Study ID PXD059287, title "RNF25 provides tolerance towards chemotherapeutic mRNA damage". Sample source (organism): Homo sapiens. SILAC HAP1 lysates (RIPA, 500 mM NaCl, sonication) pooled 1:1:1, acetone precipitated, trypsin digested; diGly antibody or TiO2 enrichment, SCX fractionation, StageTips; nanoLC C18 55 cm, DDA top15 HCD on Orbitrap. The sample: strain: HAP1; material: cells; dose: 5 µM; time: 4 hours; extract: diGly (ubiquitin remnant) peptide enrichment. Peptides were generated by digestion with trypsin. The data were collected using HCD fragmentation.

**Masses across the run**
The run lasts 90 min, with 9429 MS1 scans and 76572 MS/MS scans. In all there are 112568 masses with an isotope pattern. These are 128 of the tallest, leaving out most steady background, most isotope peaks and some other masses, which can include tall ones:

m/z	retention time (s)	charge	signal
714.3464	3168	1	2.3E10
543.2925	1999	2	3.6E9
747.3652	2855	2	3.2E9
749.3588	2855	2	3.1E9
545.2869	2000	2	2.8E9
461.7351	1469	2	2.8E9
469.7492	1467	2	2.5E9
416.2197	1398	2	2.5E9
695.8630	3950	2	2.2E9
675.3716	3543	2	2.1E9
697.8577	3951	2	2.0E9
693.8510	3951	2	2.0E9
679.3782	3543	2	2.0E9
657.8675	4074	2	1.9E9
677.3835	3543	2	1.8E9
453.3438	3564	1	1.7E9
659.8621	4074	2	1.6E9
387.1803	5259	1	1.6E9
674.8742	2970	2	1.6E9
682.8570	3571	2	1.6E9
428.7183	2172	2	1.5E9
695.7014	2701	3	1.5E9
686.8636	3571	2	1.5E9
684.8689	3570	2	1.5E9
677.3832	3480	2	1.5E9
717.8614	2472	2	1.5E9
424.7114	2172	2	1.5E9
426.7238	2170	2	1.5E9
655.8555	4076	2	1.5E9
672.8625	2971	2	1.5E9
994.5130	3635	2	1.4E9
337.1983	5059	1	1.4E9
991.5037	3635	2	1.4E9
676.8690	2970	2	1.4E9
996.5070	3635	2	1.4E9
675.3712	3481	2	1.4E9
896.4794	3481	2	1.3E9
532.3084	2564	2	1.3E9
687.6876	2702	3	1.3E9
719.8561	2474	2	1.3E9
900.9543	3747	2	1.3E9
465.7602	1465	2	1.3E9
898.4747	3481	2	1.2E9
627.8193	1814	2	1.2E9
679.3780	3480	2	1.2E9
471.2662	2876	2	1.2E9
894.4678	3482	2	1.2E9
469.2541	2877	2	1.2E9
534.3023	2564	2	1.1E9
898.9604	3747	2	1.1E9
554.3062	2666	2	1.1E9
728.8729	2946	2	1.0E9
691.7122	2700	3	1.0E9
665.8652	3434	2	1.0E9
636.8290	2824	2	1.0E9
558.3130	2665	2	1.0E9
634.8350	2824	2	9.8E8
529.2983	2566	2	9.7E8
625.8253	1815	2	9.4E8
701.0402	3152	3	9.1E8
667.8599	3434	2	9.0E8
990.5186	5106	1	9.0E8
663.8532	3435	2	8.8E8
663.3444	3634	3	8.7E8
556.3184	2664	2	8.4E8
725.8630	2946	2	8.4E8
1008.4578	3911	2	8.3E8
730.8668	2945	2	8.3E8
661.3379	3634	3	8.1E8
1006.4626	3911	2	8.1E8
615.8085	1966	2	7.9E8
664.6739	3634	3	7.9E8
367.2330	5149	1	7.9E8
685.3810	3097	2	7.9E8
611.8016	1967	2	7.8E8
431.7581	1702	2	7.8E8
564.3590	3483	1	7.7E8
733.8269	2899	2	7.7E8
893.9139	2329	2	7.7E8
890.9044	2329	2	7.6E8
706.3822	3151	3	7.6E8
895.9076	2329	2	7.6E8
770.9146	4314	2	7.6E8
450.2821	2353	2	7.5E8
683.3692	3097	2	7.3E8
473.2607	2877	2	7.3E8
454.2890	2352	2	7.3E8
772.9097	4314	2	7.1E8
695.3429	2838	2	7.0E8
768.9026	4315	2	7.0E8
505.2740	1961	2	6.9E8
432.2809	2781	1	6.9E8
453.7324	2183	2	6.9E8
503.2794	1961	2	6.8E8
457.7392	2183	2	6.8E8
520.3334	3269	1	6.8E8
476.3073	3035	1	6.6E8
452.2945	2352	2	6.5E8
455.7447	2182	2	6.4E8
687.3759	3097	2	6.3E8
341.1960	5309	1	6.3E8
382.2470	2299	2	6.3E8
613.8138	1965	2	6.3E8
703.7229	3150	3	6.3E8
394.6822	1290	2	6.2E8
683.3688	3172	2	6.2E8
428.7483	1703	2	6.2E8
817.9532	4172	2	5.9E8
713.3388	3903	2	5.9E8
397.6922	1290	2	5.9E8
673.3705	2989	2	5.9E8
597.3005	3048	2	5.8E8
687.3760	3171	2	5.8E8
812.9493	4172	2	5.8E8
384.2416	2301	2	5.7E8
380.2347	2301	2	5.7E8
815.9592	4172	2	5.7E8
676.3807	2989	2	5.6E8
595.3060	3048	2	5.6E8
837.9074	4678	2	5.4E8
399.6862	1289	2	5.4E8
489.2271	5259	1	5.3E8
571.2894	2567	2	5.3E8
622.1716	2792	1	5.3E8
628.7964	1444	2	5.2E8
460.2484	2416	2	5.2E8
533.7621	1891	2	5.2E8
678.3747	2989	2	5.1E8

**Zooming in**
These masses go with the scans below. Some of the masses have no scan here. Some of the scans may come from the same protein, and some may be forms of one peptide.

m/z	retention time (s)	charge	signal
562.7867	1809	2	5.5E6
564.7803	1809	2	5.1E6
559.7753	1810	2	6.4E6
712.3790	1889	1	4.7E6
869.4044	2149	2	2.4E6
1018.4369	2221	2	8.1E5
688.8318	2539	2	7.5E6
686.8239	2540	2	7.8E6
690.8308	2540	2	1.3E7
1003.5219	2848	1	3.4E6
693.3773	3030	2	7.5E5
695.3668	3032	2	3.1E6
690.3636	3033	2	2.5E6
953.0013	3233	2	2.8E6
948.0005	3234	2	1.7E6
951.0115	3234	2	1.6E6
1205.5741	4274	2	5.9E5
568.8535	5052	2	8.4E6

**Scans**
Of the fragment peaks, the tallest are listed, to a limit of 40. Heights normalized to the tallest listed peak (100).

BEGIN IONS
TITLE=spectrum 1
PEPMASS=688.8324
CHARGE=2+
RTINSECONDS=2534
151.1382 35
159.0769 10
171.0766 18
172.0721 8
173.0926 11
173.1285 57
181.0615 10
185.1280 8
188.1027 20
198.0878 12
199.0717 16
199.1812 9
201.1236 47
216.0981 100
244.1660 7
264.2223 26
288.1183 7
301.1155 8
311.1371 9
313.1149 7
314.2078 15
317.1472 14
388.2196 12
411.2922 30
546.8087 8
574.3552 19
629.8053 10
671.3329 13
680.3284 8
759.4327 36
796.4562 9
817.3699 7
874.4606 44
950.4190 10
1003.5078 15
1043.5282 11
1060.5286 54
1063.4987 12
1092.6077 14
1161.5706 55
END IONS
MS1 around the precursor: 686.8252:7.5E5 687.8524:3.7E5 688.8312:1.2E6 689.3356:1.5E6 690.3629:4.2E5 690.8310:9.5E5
Candidates, best first:
- TNTGEDGQYFLK[+4.0251] | secure, 99%
Protein: RNA-binding protein Nova-1 (NOVA1, P51513)
Ions assigned: 151.1382: y1 | 159.0769: int. TG | 188.1027: a2 | 198.0878: b2-H2O | 199.0717: b2-NH3 | 216.0981: b2 | 264.2223: y2 | 288.1183: int. TGE | 301.1155: int. DGQ | 311.1371: int. YF | 317.1472: b3 | 411.2922: y3 | 574.3552: y4 | 629.8053: y11-NH3(2+) | 680.3284: p-NH3(2+) | 759.4327: y6 | 874.4606: y7 | 1003.5078: y8 | 1060.5286: y9 | 1161.5706: y10

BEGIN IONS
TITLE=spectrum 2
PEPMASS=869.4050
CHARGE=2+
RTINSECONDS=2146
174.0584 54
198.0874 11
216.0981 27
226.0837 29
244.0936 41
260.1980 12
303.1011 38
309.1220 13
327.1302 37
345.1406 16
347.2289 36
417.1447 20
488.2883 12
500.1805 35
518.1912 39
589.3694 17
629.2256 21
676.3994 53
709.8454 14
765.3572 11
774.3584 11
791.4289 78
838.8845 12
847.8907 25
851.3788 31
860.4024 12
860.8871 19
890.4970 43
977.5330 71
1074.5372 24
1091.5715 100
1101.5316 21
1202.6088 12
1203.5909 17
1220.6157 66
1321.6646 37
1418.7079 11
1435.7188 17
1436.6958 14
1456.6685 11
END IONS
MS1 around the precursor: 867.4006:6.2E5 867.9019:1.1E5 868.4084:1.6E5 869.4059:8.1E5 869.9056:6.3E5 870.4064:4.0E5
Candidates, best first:
- [+42.0106]-MENTENSVDSK[+114.0429]SIK | secure, 99%
Protein: Caspase-3 (CASP3, P42574)
Ions assigned: 174.0584: b1 | 198.0874: int. NT-H2O | 216.0981: int. NT | 226.0837: int. EN-H2O | 244.0936: int. EN | 260.1980: y2 | 303.1011: b2 | 327.1302: int. ENT-H2O | 345.1406: int. ENT | 347.2289: y3 | 417.1447: b3 | 500.1805: b4-H2O | 518.1912: b4 | 589.3694: y4 | 629.2256: b5-H2O | 676.3994: y5 | 709.8454: y12-NH3(2+) | 774.3584: y13-NH3(2+) | 791.4289: y6 | 860.4024: p-H2O(2+) | 860.8871: p-NH3(2+) | 890.4970: y7 | 977.5330: y8 | 1074.5372: y9-NH3 | 1091.5715: y9 | 1202.6088: y10-H2O | 1203.5909: y10-NH3 | 1220.6157: y10 | 1321.6646: y11 | 1435.7188: y12

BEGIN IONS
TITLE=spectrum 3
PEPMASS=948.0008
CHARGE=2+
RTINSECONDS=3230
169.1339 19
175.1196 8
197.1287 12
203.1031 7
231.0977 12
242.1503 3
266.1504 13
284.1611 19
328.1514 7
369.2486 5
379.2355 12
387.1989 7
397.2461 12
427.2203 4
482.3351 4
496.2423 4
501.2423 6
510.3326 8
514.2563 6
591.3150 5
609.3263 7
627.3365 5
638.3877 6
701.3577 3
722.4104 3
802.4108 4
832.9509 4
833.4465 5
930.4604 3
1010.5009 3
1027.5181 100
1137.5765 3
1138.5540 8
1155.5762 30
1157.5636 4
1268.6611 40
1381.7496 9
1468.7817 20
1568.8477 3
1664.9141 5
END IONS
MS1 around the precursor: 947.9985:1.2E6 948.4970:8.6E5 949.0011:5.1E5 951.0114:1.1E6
Candidates, best first:
- TEPVSILQPQTTVNPDR | secure, 99%
Protein: RNA-binding protein Nova-1 (NOVA1, P51513)
Ions assigned: 169.1339: int. PV-CO | 175.1196: y1 | 197.1287: int. PV | 203.1031: a2 | 231.0977: b2 | 242.1503: int. LQ | 266.1504: int. PVS-H2O | 284.1611: int. PVS | 328.1514: b3 | 387.1989: y3 | 397.2461: int. PVSI | 427.2203: b4 | 496.2423: b5-H2O | 501.2423: y4 | 510.3326: int. PVSIL | 514.2563: b5 | 609.3263: b6-H2O | 627.3365: b6 | 638.3877: int. PVSILQ | 701.3577: y6 | 722.4104: b7-H2O | 802.4108: y7 | 832.9509: y15(2+) | 833.4465: y15(2+) isotope | 930.4604: y8 | 1010.5009: y9-NH3 | 1027.5181: y9 | 1137.5765: y10-H2O | 1138.5540: y10-NH3 | 1155.5762: y10 | 1268.6611: y11 | 1381.7496: y12 | 1468.7817: y13 | 1664.9141: y15

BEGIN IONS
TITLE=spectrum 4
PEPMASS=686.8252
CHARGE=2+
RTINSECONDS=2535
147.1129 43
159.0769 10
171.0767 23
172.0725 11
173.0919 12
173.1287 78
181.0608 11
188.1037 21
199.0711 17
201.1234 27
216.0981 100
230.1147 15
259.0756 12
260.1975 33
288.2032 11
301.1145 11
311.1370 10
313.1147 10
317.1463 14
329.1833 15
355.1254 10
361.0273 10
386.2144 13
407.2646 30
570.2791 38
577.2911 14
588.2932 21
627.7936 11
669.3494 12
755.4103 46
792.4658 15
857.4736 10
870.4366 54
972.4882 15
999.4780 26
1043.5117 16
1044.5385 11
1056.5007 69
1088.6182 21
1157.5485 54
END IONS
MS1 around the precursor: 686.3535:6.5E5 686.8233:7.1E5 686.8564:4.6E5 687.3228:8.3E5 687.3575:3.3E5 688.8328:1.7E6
Relative to scan 1, the neutral mass is about 4.01 Da lighter. Recurring here: scan 1's b2 and b3. Shifted by that mass: scan 1's y6 to 755.4103, y7 to 870.4366, y8 to 999.4780, y9 to 1056.5007, y10 to 1157.5485.
Candidates, best first:
- TNTGEDGQYFLK | secure, 99%
Protein: RNA-binding protein Nova-1 (NOVA1, P51513)
Ions assigned: 147.1129: y1 | 159.0769: int. TG | 188.1037: a2 | 199.0711: b2-NH3 | 216.0981: b2 | 260.1975: y2 | 301.1145: int. DGQ | 311.1370: int. YF | 317.1463: b3 | 407.2646: y3 | 755.4103: y6 | 870.4366: y7 | 999.4780: y8 | 1056.5007: y9 | 1157.5485: y10

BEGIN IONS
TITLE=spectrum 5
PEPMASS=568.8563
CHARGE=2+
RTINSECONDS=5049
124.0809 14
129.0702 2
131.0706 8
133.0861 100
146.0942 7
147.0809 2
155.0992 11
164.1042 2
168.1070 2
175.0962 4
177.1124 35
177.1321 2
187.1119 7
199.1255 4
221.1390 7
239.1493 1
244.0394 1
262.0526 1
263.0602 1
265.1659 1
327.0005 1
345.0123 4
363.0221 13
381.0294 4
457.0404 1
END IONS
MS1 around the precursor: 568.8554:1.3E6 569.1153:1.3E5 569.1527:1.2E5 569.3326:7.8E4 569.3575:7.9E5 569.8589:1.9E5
Candidates, best first: no reliable match

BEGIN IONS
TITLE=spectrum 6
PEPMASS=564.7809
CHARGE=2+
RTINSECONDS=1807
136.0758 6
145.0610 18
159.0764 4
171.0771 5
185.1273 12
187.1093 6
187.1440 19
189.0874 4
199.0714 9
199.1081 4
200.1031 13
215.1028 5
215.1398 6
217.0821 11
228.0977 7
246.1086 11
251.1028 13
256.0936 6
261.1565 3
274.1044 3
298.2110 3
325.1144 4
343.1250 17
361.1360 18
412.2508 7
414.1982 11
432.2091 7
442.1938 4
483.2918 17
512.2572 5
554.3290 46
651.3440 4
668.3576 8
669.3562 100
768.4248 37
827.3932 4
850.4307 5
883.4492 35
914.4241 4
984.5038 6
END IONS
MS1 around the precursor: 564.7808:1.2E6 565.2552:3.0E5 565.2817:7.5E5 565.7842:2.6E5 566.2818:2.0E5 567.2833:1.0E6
Candidates, best first:
- SGTDVDAANLR[+10.0083] | secure, 99%
Protein: Caspase-3 (CASP3, P42574)
Ions assigned: 145.0610: b2 | 159.0764: int. GT | 185.1273: y1 | 187.1093: int. DV-CO | 189.0874: int. TD-CO | 199.0714: int. TD-H2O | 215.1028: int. DV | 217.0821: int. TD | 228.0977: b3-H2O | 246.1086: b3 | 256.0936: int. GTD-H2O | 274.1044: int. GTD | 298.2110: y2 | 343.1250: b4-H2O | 361.1360: b4 | 412.2508: y3 | 442.1938: b5-H2O | 483.2918: y4 | 512.2572: y10-H2O(2+) | 554.3290: y5 | 651.3440: y6-H2O | 669.3562: y6 | 768.4248: y7 | 883.4492: y8 | 984.5038: y9

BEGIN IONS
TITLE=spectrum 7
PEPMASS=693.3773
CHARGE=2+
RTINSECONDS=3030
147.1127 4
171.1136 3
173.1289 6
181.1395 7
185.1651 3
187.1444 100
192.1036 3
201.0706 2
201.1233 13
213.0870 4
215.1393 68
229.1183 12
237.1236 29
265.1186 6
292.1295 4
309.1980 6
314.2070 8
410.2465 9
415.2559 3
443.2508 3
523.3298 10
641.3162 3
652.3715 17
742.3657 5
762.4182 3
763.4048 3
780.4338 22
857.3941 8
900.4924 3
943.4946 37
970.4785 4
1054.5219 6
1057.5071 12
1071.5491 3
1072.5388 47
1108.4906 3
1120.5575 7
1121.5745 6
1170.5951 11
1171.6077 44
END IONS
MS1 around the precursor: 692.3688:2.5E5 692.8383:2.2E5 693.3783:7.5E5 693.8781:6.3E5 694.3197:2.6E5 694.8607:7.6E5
Candidates, best first:
- TLVEYQELTGAR[+6.0201] | secure, 99%
Protein: RNA-binding protein Nova-1 (NOVA1, P51513) (or a close relative)
Ions assigned: 181.1395: y1 | 187.1444: a2 | 201.1233: int. VE-CO | 215.1393: b2 | 229.1183: int. VE | 292.1295: int. YQ | 309.1980: y3 | 314.2070: b3 | 410.2465: y4 | 415.2559: a4 | 443.2508: b4 | 523.3298: y5 | 652.3715: y6 | 762.4182: y7-H2O | 763.4048: y7-NH3 | 780.4338: y7 | 943.4946: y8 | 1054.5219: y9-H2O | 1072.5388: y9 | 1171.6077: y10

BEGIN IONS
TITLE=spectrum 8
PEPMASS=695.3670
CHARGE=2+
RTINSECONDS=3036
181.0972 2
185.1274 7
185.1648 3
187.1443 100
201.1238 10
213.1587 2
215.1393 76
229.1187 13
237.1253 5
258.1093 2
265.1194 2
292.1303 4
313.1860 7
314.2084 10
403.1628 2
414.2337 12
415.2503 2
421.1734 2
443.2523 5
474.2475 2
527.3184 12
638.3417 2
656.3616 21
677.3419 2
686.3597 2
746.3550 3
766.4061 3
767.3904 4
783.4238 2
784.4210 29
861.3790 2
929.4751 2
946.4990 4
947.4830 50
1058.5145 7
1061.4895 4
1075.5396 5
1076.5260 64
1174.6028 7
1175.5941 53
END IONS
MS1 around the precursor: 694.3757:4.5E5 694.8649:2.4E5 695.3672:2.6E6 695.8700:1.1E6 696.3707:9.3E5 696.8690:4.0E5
Against scan 7, the neutral mass is about 3.98 Da heavier. Recurring here: that scan's b2, b3 and b4. Shifted by that mass: scan 7's y3 to 313.1860, y4 to 414.2337, y5 to 527.3184, y6 to 656.3616, y7 to 784.4210.
Candidates, best first:
- TLVEYQELTGAR[+10.0083] | secure, 99%
Protein: RNA-binding protein Nova-1 (NOVA1, P51513) (or a close relative)
Ions assigned: 185.1274: y1 | 185.1648: int. LV-CO | 187.1443: a2 | 201.1238: int. VE-CO | 213.1587: int. LV | 215.1393: b2 | 229.1187: int. VE | 258.1093: int. QE | 292.1303: int. YQ | 313.1860: y3 | 314.2084: b3 | 403.1628: int. EYQ-H2O | 414.2337: y4 | 421.1734: int. EYQ | 443.2523: b4 | 474.2475: y8(2+) | 527.3184: y5 | 656.3616: y6 | 686.3597: p-H2O(2+) | 766.4061: y7-H2O | 767.3904: y7-NH3 | 784.4210: y7 | 929.4751: y8-H2O | 947.4830: y8 | 1058.5145: y9-H2O | 1076.5260: y9 | 1175.5941: y10

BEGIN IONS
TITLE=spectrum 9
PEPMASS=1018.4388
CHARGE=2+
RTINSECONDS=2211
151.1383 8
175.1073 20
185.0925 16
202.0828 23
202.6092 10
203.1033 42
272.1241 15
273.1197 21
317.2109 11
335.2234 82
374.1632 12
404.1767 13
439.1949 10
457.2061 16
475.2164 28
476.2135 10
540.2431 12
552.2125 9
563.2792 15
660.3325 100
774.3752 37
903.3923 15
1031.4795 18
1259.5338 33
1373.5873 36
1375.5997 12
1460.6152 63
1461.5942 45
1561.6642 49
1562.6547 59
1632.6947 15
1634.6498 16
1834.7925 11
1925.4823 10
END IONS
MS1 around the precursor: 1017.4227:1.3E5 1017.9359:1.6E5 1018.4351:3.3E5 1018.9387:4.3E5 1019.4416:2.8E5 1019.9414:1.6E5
Candidates, best first:
- TTSNATSNC[+125.0477]QENPC[+125.0477]PSK[+4.0251] | probable, 90%
Protein: 1-phosphatidylinositol 4,5-bisphosphate phosphodiesterase eta-1 (PLCH1, Q4KWH8)
Ions assigned: 151.1383: y1 | 175.1073: a2 | 185.0925: b2-H2O | 202.0828: int. SN | 203.1033: b2 | 272.1241: b3-H2O | 273.1197: int. SNA | 317.2109: y3-H2O | 335.2234: y3 | 404.1767: b4 | 457.2061: b5-H2O | 475.2164: b5 | 563.2792: y4 | 660.3325: y5 | 774.3752: y6 | 1031.4795: y8 | 1259.5338: y9 | 1373.5873: y10 | 1460.6152: y11 | 1561.6642: y12 | 1562.6547: y12 isotope | 1632.6947: y13

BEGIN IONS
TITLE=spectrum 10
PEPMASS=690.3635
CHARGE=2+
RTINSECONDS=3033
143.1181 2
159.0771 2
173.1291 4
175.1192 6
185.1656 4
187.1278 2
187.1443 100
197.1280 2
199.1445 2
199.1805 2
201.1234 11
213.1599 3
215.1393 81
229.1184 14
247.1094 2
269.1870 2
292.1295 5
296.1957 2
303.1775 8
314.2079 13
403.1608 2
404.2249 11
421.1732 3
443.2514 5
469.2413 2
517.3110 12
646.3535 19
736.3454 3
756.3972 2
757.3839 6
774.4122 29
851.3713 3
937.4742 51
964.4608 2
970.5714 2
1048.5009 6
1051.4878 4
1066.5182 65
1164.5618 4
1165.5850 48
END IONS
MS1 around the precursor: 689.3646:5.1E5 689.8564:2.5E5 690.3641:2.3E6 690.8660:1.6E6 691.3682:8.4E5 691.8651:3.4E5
Relative to scan 7, the neutral mass is about 6.03 Da lighter. The peaks in common include scan 7's b2, b3 and b4. Moved by the same mass: that scan's y3 to 303.1775, y4 to 404.2249, y5 to 517.3110, y6 to 646.3535, y7 to 774.4122.
Candidates, best first:
- TLVEYQELTGAR | secure, 99%
Protein: RNA-binding protein Nova-1 (NOVA1, P51513) (or a close relative)
Ions assigned: 159.0771: int. TG | 175.1192: y1 | 185.1656: int. LV-CO | 187.1443: a2 | 197.1280: b2-H2O | 201.1234: int. VE-CO | 213.1599: int. LV | 215.1393: b2 | 229.1184: int. VE | 292.1295: int. YQ | 296.1957: b3-H2O | 303.1775: y3 | 314.2079: b3 | 403.1608: int. EYQ-H2O | 404.2249: y4 | 421.1732: int. EYQ | 443.2514: b4 | 469.2413: y8(2+) | 517.3110: y5 | 646.3535: y6 | 756.3972: y7-H2O | 757.3839: y7-NH3 | 774.4122: y7 | 937.4742: y8 | 1048.5009: y9-H2O | 1066.5182: y9 | 1165.5850: y10
Looks chimeric with: TIISLDTSQMNR (2+), giving 736.3454: y6 | 851.3713: y7 | 1051.4878: y9 | 1164.5618: y10

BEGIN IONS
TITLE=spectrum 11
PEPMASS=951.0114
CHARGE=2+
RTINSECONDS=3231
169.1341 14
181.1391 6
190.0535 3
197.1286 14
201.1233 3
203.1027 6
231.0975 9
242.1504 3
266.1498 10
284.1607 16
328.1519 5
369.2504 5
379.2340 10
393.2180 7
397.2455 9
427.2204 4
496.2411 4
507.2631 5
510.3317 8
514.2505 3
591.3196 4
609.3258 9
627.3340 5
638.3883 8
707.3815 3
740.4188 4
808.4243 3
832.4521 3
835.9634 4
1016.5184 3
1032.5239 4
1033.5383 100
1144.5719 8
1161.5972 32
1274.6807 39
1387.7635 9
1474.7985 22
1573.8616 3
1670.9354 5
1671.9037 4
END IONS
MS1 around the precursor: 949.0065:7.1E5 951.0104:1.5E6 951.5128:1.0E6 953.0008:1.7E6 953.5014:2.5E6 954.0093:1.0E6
Against scan 3, this peptide measures about 6.02 Da heavier. The peaks in common include that scan's b2, b3, b4, b5 and b6. Moved by the same mass: scan 3's y1 to 181.1391, y3 to 393.2180, y4 to 507.2631, y6 to 707.3815, y7 to 808.4243.
Candidates, best first:
- TEPVSILQPQTTVNPDR[+6.0201] | secure, 99%
Protein: RNA-binding protein Nova-1 (NOVA1, P51513)
Ions assigned: 169.1341: int. PV-CO | 181.1391: y1 | 197.1286: int. PV | 201.1233: int. SI | 203.1027: a2 | 231.0975: b2 | 242.1504: int. LQ | 266.1498: int. PVS-H2O | 284.1607: int. PVS | 328.1519: b3 | 393.2180: y3 | 397.2455: int. PVSI | 427.2204: b4 | 496.2411: b5-H2O | 507.2631: y4 | 510.3317: int. PVSIL | 514.2505: b5 | 609.3258: b6-H2O | 627.3340: b6 | 638.3883: int. PVSILQ | 707.3815: y6 | 740.4188: b7 | 808.4243: y7 | 835.9634: y15(2+) | 1016.5184: y9-NH3 | 1033.5383: y9 | 1144.5719: y10-NH3 | 1161.5972: y10 | 1274.6807: y11 | 1387.7635: y12 | 1474.7985: y13 | 1573.8616: y14

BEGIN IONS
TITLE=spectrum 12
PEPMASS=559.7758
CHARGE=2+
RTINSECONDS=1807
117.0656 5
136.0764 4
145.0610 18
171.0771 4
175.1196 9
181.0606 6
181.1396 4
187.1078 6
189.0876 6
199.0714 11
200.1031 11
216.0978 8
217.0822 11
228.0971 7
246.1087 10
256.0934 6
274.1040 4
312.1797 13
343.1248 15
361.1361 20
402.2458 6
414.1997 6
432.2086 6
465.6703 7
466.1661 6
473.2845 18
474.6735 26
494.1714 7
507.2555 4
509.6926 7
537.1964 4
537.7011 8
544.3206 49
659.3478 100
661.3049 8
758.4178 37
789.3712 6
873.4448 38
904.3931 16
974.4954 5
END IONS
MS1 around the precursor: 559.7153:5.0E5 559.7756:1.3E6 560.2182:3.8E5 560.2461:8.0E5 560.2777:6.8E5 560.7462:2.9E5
Compared with scan 6, this peptide measures about 10.01 Da lighter. Recurring here: scan 6's b2, b3 and b4. Shifted by that mass: scan 6's y1 to 175.1196, y3 to 402.2458, y4 to 473.2845, y5 to 544.3206, y6 to 659.3478.
Candidates, best first:
- SGTDVDAANLR | secure, 99%
Protein: Caspase-3 (CASP3, P42574)
Ions assigned: 117.0656: a2 | 145.0610: b2 | 175.1196: y1 | 189.0876: int. TD-CO | 199.0714: int. TD-H2O | 217.0822: int. TD | 228.0971: b3-H2O | 246.1087: b3 | 256.0934: int. GTD-H2O | 274.1040: int. GTD | 343.1248: b4-H2O | 361.1361: b4 | 402.2458: y3 | 473.2845: y4 | 507.2555: y10-H2O(2+) | 544.3206: y5 | 659.3478: y6 | 758.4178: y7 | 873.4448: y8 | 974.4954: y9

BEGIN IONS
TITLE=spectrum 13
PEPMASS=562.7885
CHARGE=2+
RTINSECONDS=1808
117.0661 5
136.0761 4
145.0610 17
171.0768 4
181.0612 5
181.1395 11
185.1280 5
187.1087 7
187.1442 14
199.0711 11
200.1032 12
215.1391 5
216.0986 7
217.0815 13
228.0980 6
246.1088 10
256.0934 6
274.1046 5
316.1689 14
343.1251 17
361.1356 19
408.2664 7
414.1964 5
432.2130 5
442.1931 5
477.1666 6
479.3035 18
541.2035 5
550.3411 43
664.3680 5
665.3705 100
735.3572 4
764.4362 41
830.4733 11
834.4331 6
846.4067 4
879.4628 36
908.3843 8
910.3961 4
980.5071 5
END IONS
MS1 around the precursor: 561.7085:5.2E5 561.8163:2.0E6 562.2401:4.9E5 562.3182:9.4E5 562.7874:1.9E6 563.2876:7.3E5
Compared with scan 12, this peptide measures about 6.03 Da heavier. The peaks in common include that scan's b2, b3 and b4. Shifted by that mass: that scan's y1 to 181.1395, y3 to 408.2664, y4 to 479.3035, y5 to 550.3411, y6 to 665.3705.
Candidates, best first:
- SGTDVDAANLR[+6.0201] | secure, 99%
Protein: Caspase-3 (CASP3, P42574)
Ions assigned: 117.0661: a2 | 145.0610: b2 | 181.1395: y1 | 199.0711: int. TD-H2O | 217.0815: int. TD | 228.0980: b3-H2O | 246.1088: b3 | 256.0934: int. GTD-H2O | 274.1046: int. GTD | 343.1251: b4-H2O | 361.1356: b4 | 408.2664: y3 | 442.1931: b5-H2O | 479.3035: y4 | 550.3411: y5 | 665.3705: y6 | 764.4362: y7 | 879.4628: y8 | 980.5071: y9

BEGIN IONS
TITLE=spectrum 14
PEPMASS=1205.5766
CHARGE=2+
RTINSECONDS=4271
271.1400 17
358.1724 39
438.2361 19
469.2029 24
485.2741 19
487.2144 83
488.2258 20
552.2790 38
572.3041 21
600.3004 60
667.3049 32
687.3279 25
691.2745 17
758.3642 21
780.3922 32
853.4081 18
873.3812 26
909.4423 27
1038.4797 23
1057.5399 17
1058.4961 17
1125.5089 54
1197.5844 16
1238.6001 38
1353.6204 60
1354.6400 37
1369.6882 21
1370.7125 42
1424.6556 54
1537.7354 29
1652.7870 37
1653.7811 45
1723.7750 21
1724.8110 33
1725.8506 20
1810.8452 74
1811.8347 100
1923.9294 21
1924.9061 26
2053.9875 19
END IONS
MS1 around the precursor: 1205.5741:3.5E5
Candidates, best first:
- DK[+114.0429]EISADLADLSEELDNYQK | probable, 90%
Protein: Neuropilin and tolloid-like protein 2 (NETO2, Q8NC67)
Ions assigned: 358.1724: b2 | 438.2361: y3 | 469.2029: b3-H2O | 485.2741: int. K[+114.0429]EI | 487.2144: b3 | 552.2790: y4 | 572.3041: a4 | 600.3004: b4 | 667.3049: y5 | 687.3279: b5 | 758.3642: b6 | 780.3922: y6 | 853.4081: y15-H2O(2+) | 873.3812: b7 | 909.4423: y7 | 1038.4797: y8 | 1125.5089: y9 | 1238.6001: y10 | 1353.6204: y11 | 1354.6400: b12-H2O | 1424.6556: y12 | 1537.7354: y13 | 1652.7870: y14 | 1653.7811: y14 isotope | 1723.7750: y15 | 1725.8506: b15-H2O | 1810.8452: y16 | 1811.8347: y16 isotope | 1923.9294: y17

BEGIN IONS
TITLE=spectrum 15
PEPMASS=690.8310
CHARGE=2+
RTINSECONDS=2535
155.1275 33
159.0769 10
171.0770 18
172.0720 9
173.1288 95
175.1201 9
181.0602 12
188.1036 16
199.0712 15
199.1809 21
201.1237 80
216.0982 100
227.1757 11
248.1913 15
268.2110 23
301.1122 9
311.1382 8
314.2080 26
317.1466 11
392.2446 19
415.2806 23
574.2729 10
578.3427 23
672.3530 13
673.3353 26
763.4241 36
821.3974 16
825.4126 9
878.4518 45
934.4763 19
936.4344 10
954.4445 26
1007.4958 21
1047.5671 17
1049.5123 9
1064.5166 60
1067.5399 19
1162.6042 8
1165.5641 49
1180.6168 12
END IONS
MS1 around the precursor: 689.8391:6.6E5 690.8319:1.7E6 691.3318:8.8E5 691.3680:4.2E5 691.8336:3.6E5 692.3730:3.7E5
Relative to scan 4, the neutral mass is about 8.01 Da heavier. Recurring here: scan 4's b2 and b3. Shifted by that mass: scan 4's y1 to 155.1275, y2 to 268.2110, y3 to 415.2806, y6 to 763.4241, y7 to 878.4518.
Candidates, best first:
- TNTGEDGQYFLK[+8.0142] | secure, 99%
Protein: RNA-binding protein Nova-1 (NOVA1, P51513)
Ions assigned: 155.1275: y1 | 159.0769: int. TG | 188.1036: a2 | 199.0712: b2-NH3 | 216.0982: b2 | 268.2110: y2 | 301.1122: int. DGQ | 311.1382: int. YF | 317.1466: b3 | 415.2806: y3 | 578.3427: y4 | 763.4241: y6 | 878.4518: y7 | 1007.4958: y8 | 1064.5166: y9 | 1165.5641: y10

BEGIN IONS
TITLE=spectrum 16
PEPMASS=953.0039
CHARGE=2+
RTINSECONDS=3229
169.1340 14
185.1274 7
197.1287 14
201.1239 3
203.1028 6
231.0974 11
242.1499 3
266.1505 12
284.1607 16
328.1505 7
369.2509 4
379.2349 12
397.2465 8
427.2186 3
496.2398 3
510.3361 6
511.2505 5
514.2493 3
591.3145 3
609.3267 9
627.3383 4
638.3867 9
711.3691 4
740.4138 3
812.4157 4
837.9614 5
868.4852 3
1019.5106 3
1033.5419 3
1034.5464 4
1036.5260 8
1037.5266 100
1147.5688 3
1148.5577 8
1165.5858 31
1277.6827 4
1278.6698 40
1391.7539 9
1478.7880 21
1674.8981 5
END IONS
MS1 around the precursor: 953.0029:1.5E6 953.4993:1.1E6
Relative to scan 3, this peptide measures about 10.01 Da heavier. The peaks in common include that scan's b2, b3, b4, b5 and b6. Moved by the same mass: scan 3's y1 to 185.1274, y4 to 511.2505, y6 to 711.3691, y7 to 812.4157, y9 to 1037.5266.
Candidates, best first:
- TEPVSILQPQTTVNPDR[+10.0083] | secure, 99%
Protein: RNA-binding protein Nova-1 (NOVA1, P51513)
Ions assigned: 169.1340: int. PV-CO | 185.1274: y1 | 197.1287: int. PV | 201.1239: int. SI | 203.1028: a2 | 231.0974: b2 | 242.1499: int. LQ | 266.1505: int. PVS-H2O | 284.1607: int. PVS | 328.1505: b3 | 397.2465: int. PVSI | 427.2186: b4 | 496.2398: b5-H2O | 511.2505: y4 | 514.2493: b5 | 609.3267: b6-H2O | 627.3383: b6 | 638.3867: int. PVSILQ | 711.3691: y6 | 740.4138: b7 | 812.4157: y7 | 837.9614: y15(2+) | 868.4852: b8 | 1019.5106: y9-H2O | 1037.5266: y9 | 1147.5688: y10-H2O | 1148.5577: y10-NH3 | 1165.5858: y10 | 1277.6827: b12-H2O | 1278.6698: y11 | 1391.7539: y12 | 1478.7880: y13 | 1674.8981: y15

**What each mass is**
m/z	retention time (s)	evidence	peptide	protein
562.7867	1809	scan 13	SGTDVDAANLR[+6.0201]	CASP3
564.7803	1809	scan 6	SGTDVDAANLR[+10.0083]	CASP3
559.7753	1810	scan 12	SGTDVDAANLR	CASP3
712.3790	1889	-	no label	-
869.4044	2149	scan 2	[+42.0106]-MENTENSVDSK[+114.0429]SIK	CASP3
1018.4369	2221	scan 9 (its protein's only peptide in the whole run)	TTSNATSNC[+125.0477]QENPC[+125.0477]PSK[+4.0251]	PLCH1 (rests on one peptide)
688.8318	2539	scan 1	TNTGEDGQYFLK[+4.0251]	NOVA1
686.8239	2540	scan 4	TNTGEDGQYFLK	NOVA1
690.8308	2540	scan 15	TNTGEDGQYFLK[+8.0142]	NOVA1
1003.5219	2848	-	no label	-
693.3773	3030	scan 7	TLVEYQELTGAR[+6.0201]	NOVA1 (or a close relative)
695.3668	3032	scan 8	TLVEYQELTGAR[+10.0083]	NOVA1 (or a close relative)
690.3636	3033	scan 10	TLVEYQELTGAR	NOVA1 (or a close relative)
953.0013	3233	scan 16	TEPVSILQPQTTVNPDR[+10.0083]	NOVA1
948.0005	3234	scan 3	TEPVSILQPQTTVNPDR	NOVA1
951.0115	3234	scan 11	TEPVSILQPQTTVNPDR[+6.0201]	NOVA1
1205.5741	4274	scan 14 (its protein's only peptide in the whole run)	DK[+114.0429]EISADLADLSEELDNYQK	NETO2 (rests on one peptide)
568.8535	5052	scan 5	no label	-

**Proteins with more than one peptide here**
- Scans 1, 3, 4, 7, 8, 10, 11, 15 and 16: 3 peptides of RNA-binding protein Nova-1 (NOVA1, P51513). These scans cover residues 42-53, 130-146 and 443-454 of its 507 residues. 1 of the peptides could also come from a close relative.
- Scans 2, 6, 12 and 13: 2 peptides of Caspase-3 (CASP3, P42574). These scans cover residues 1-14 and 65-75 of its 277 residues.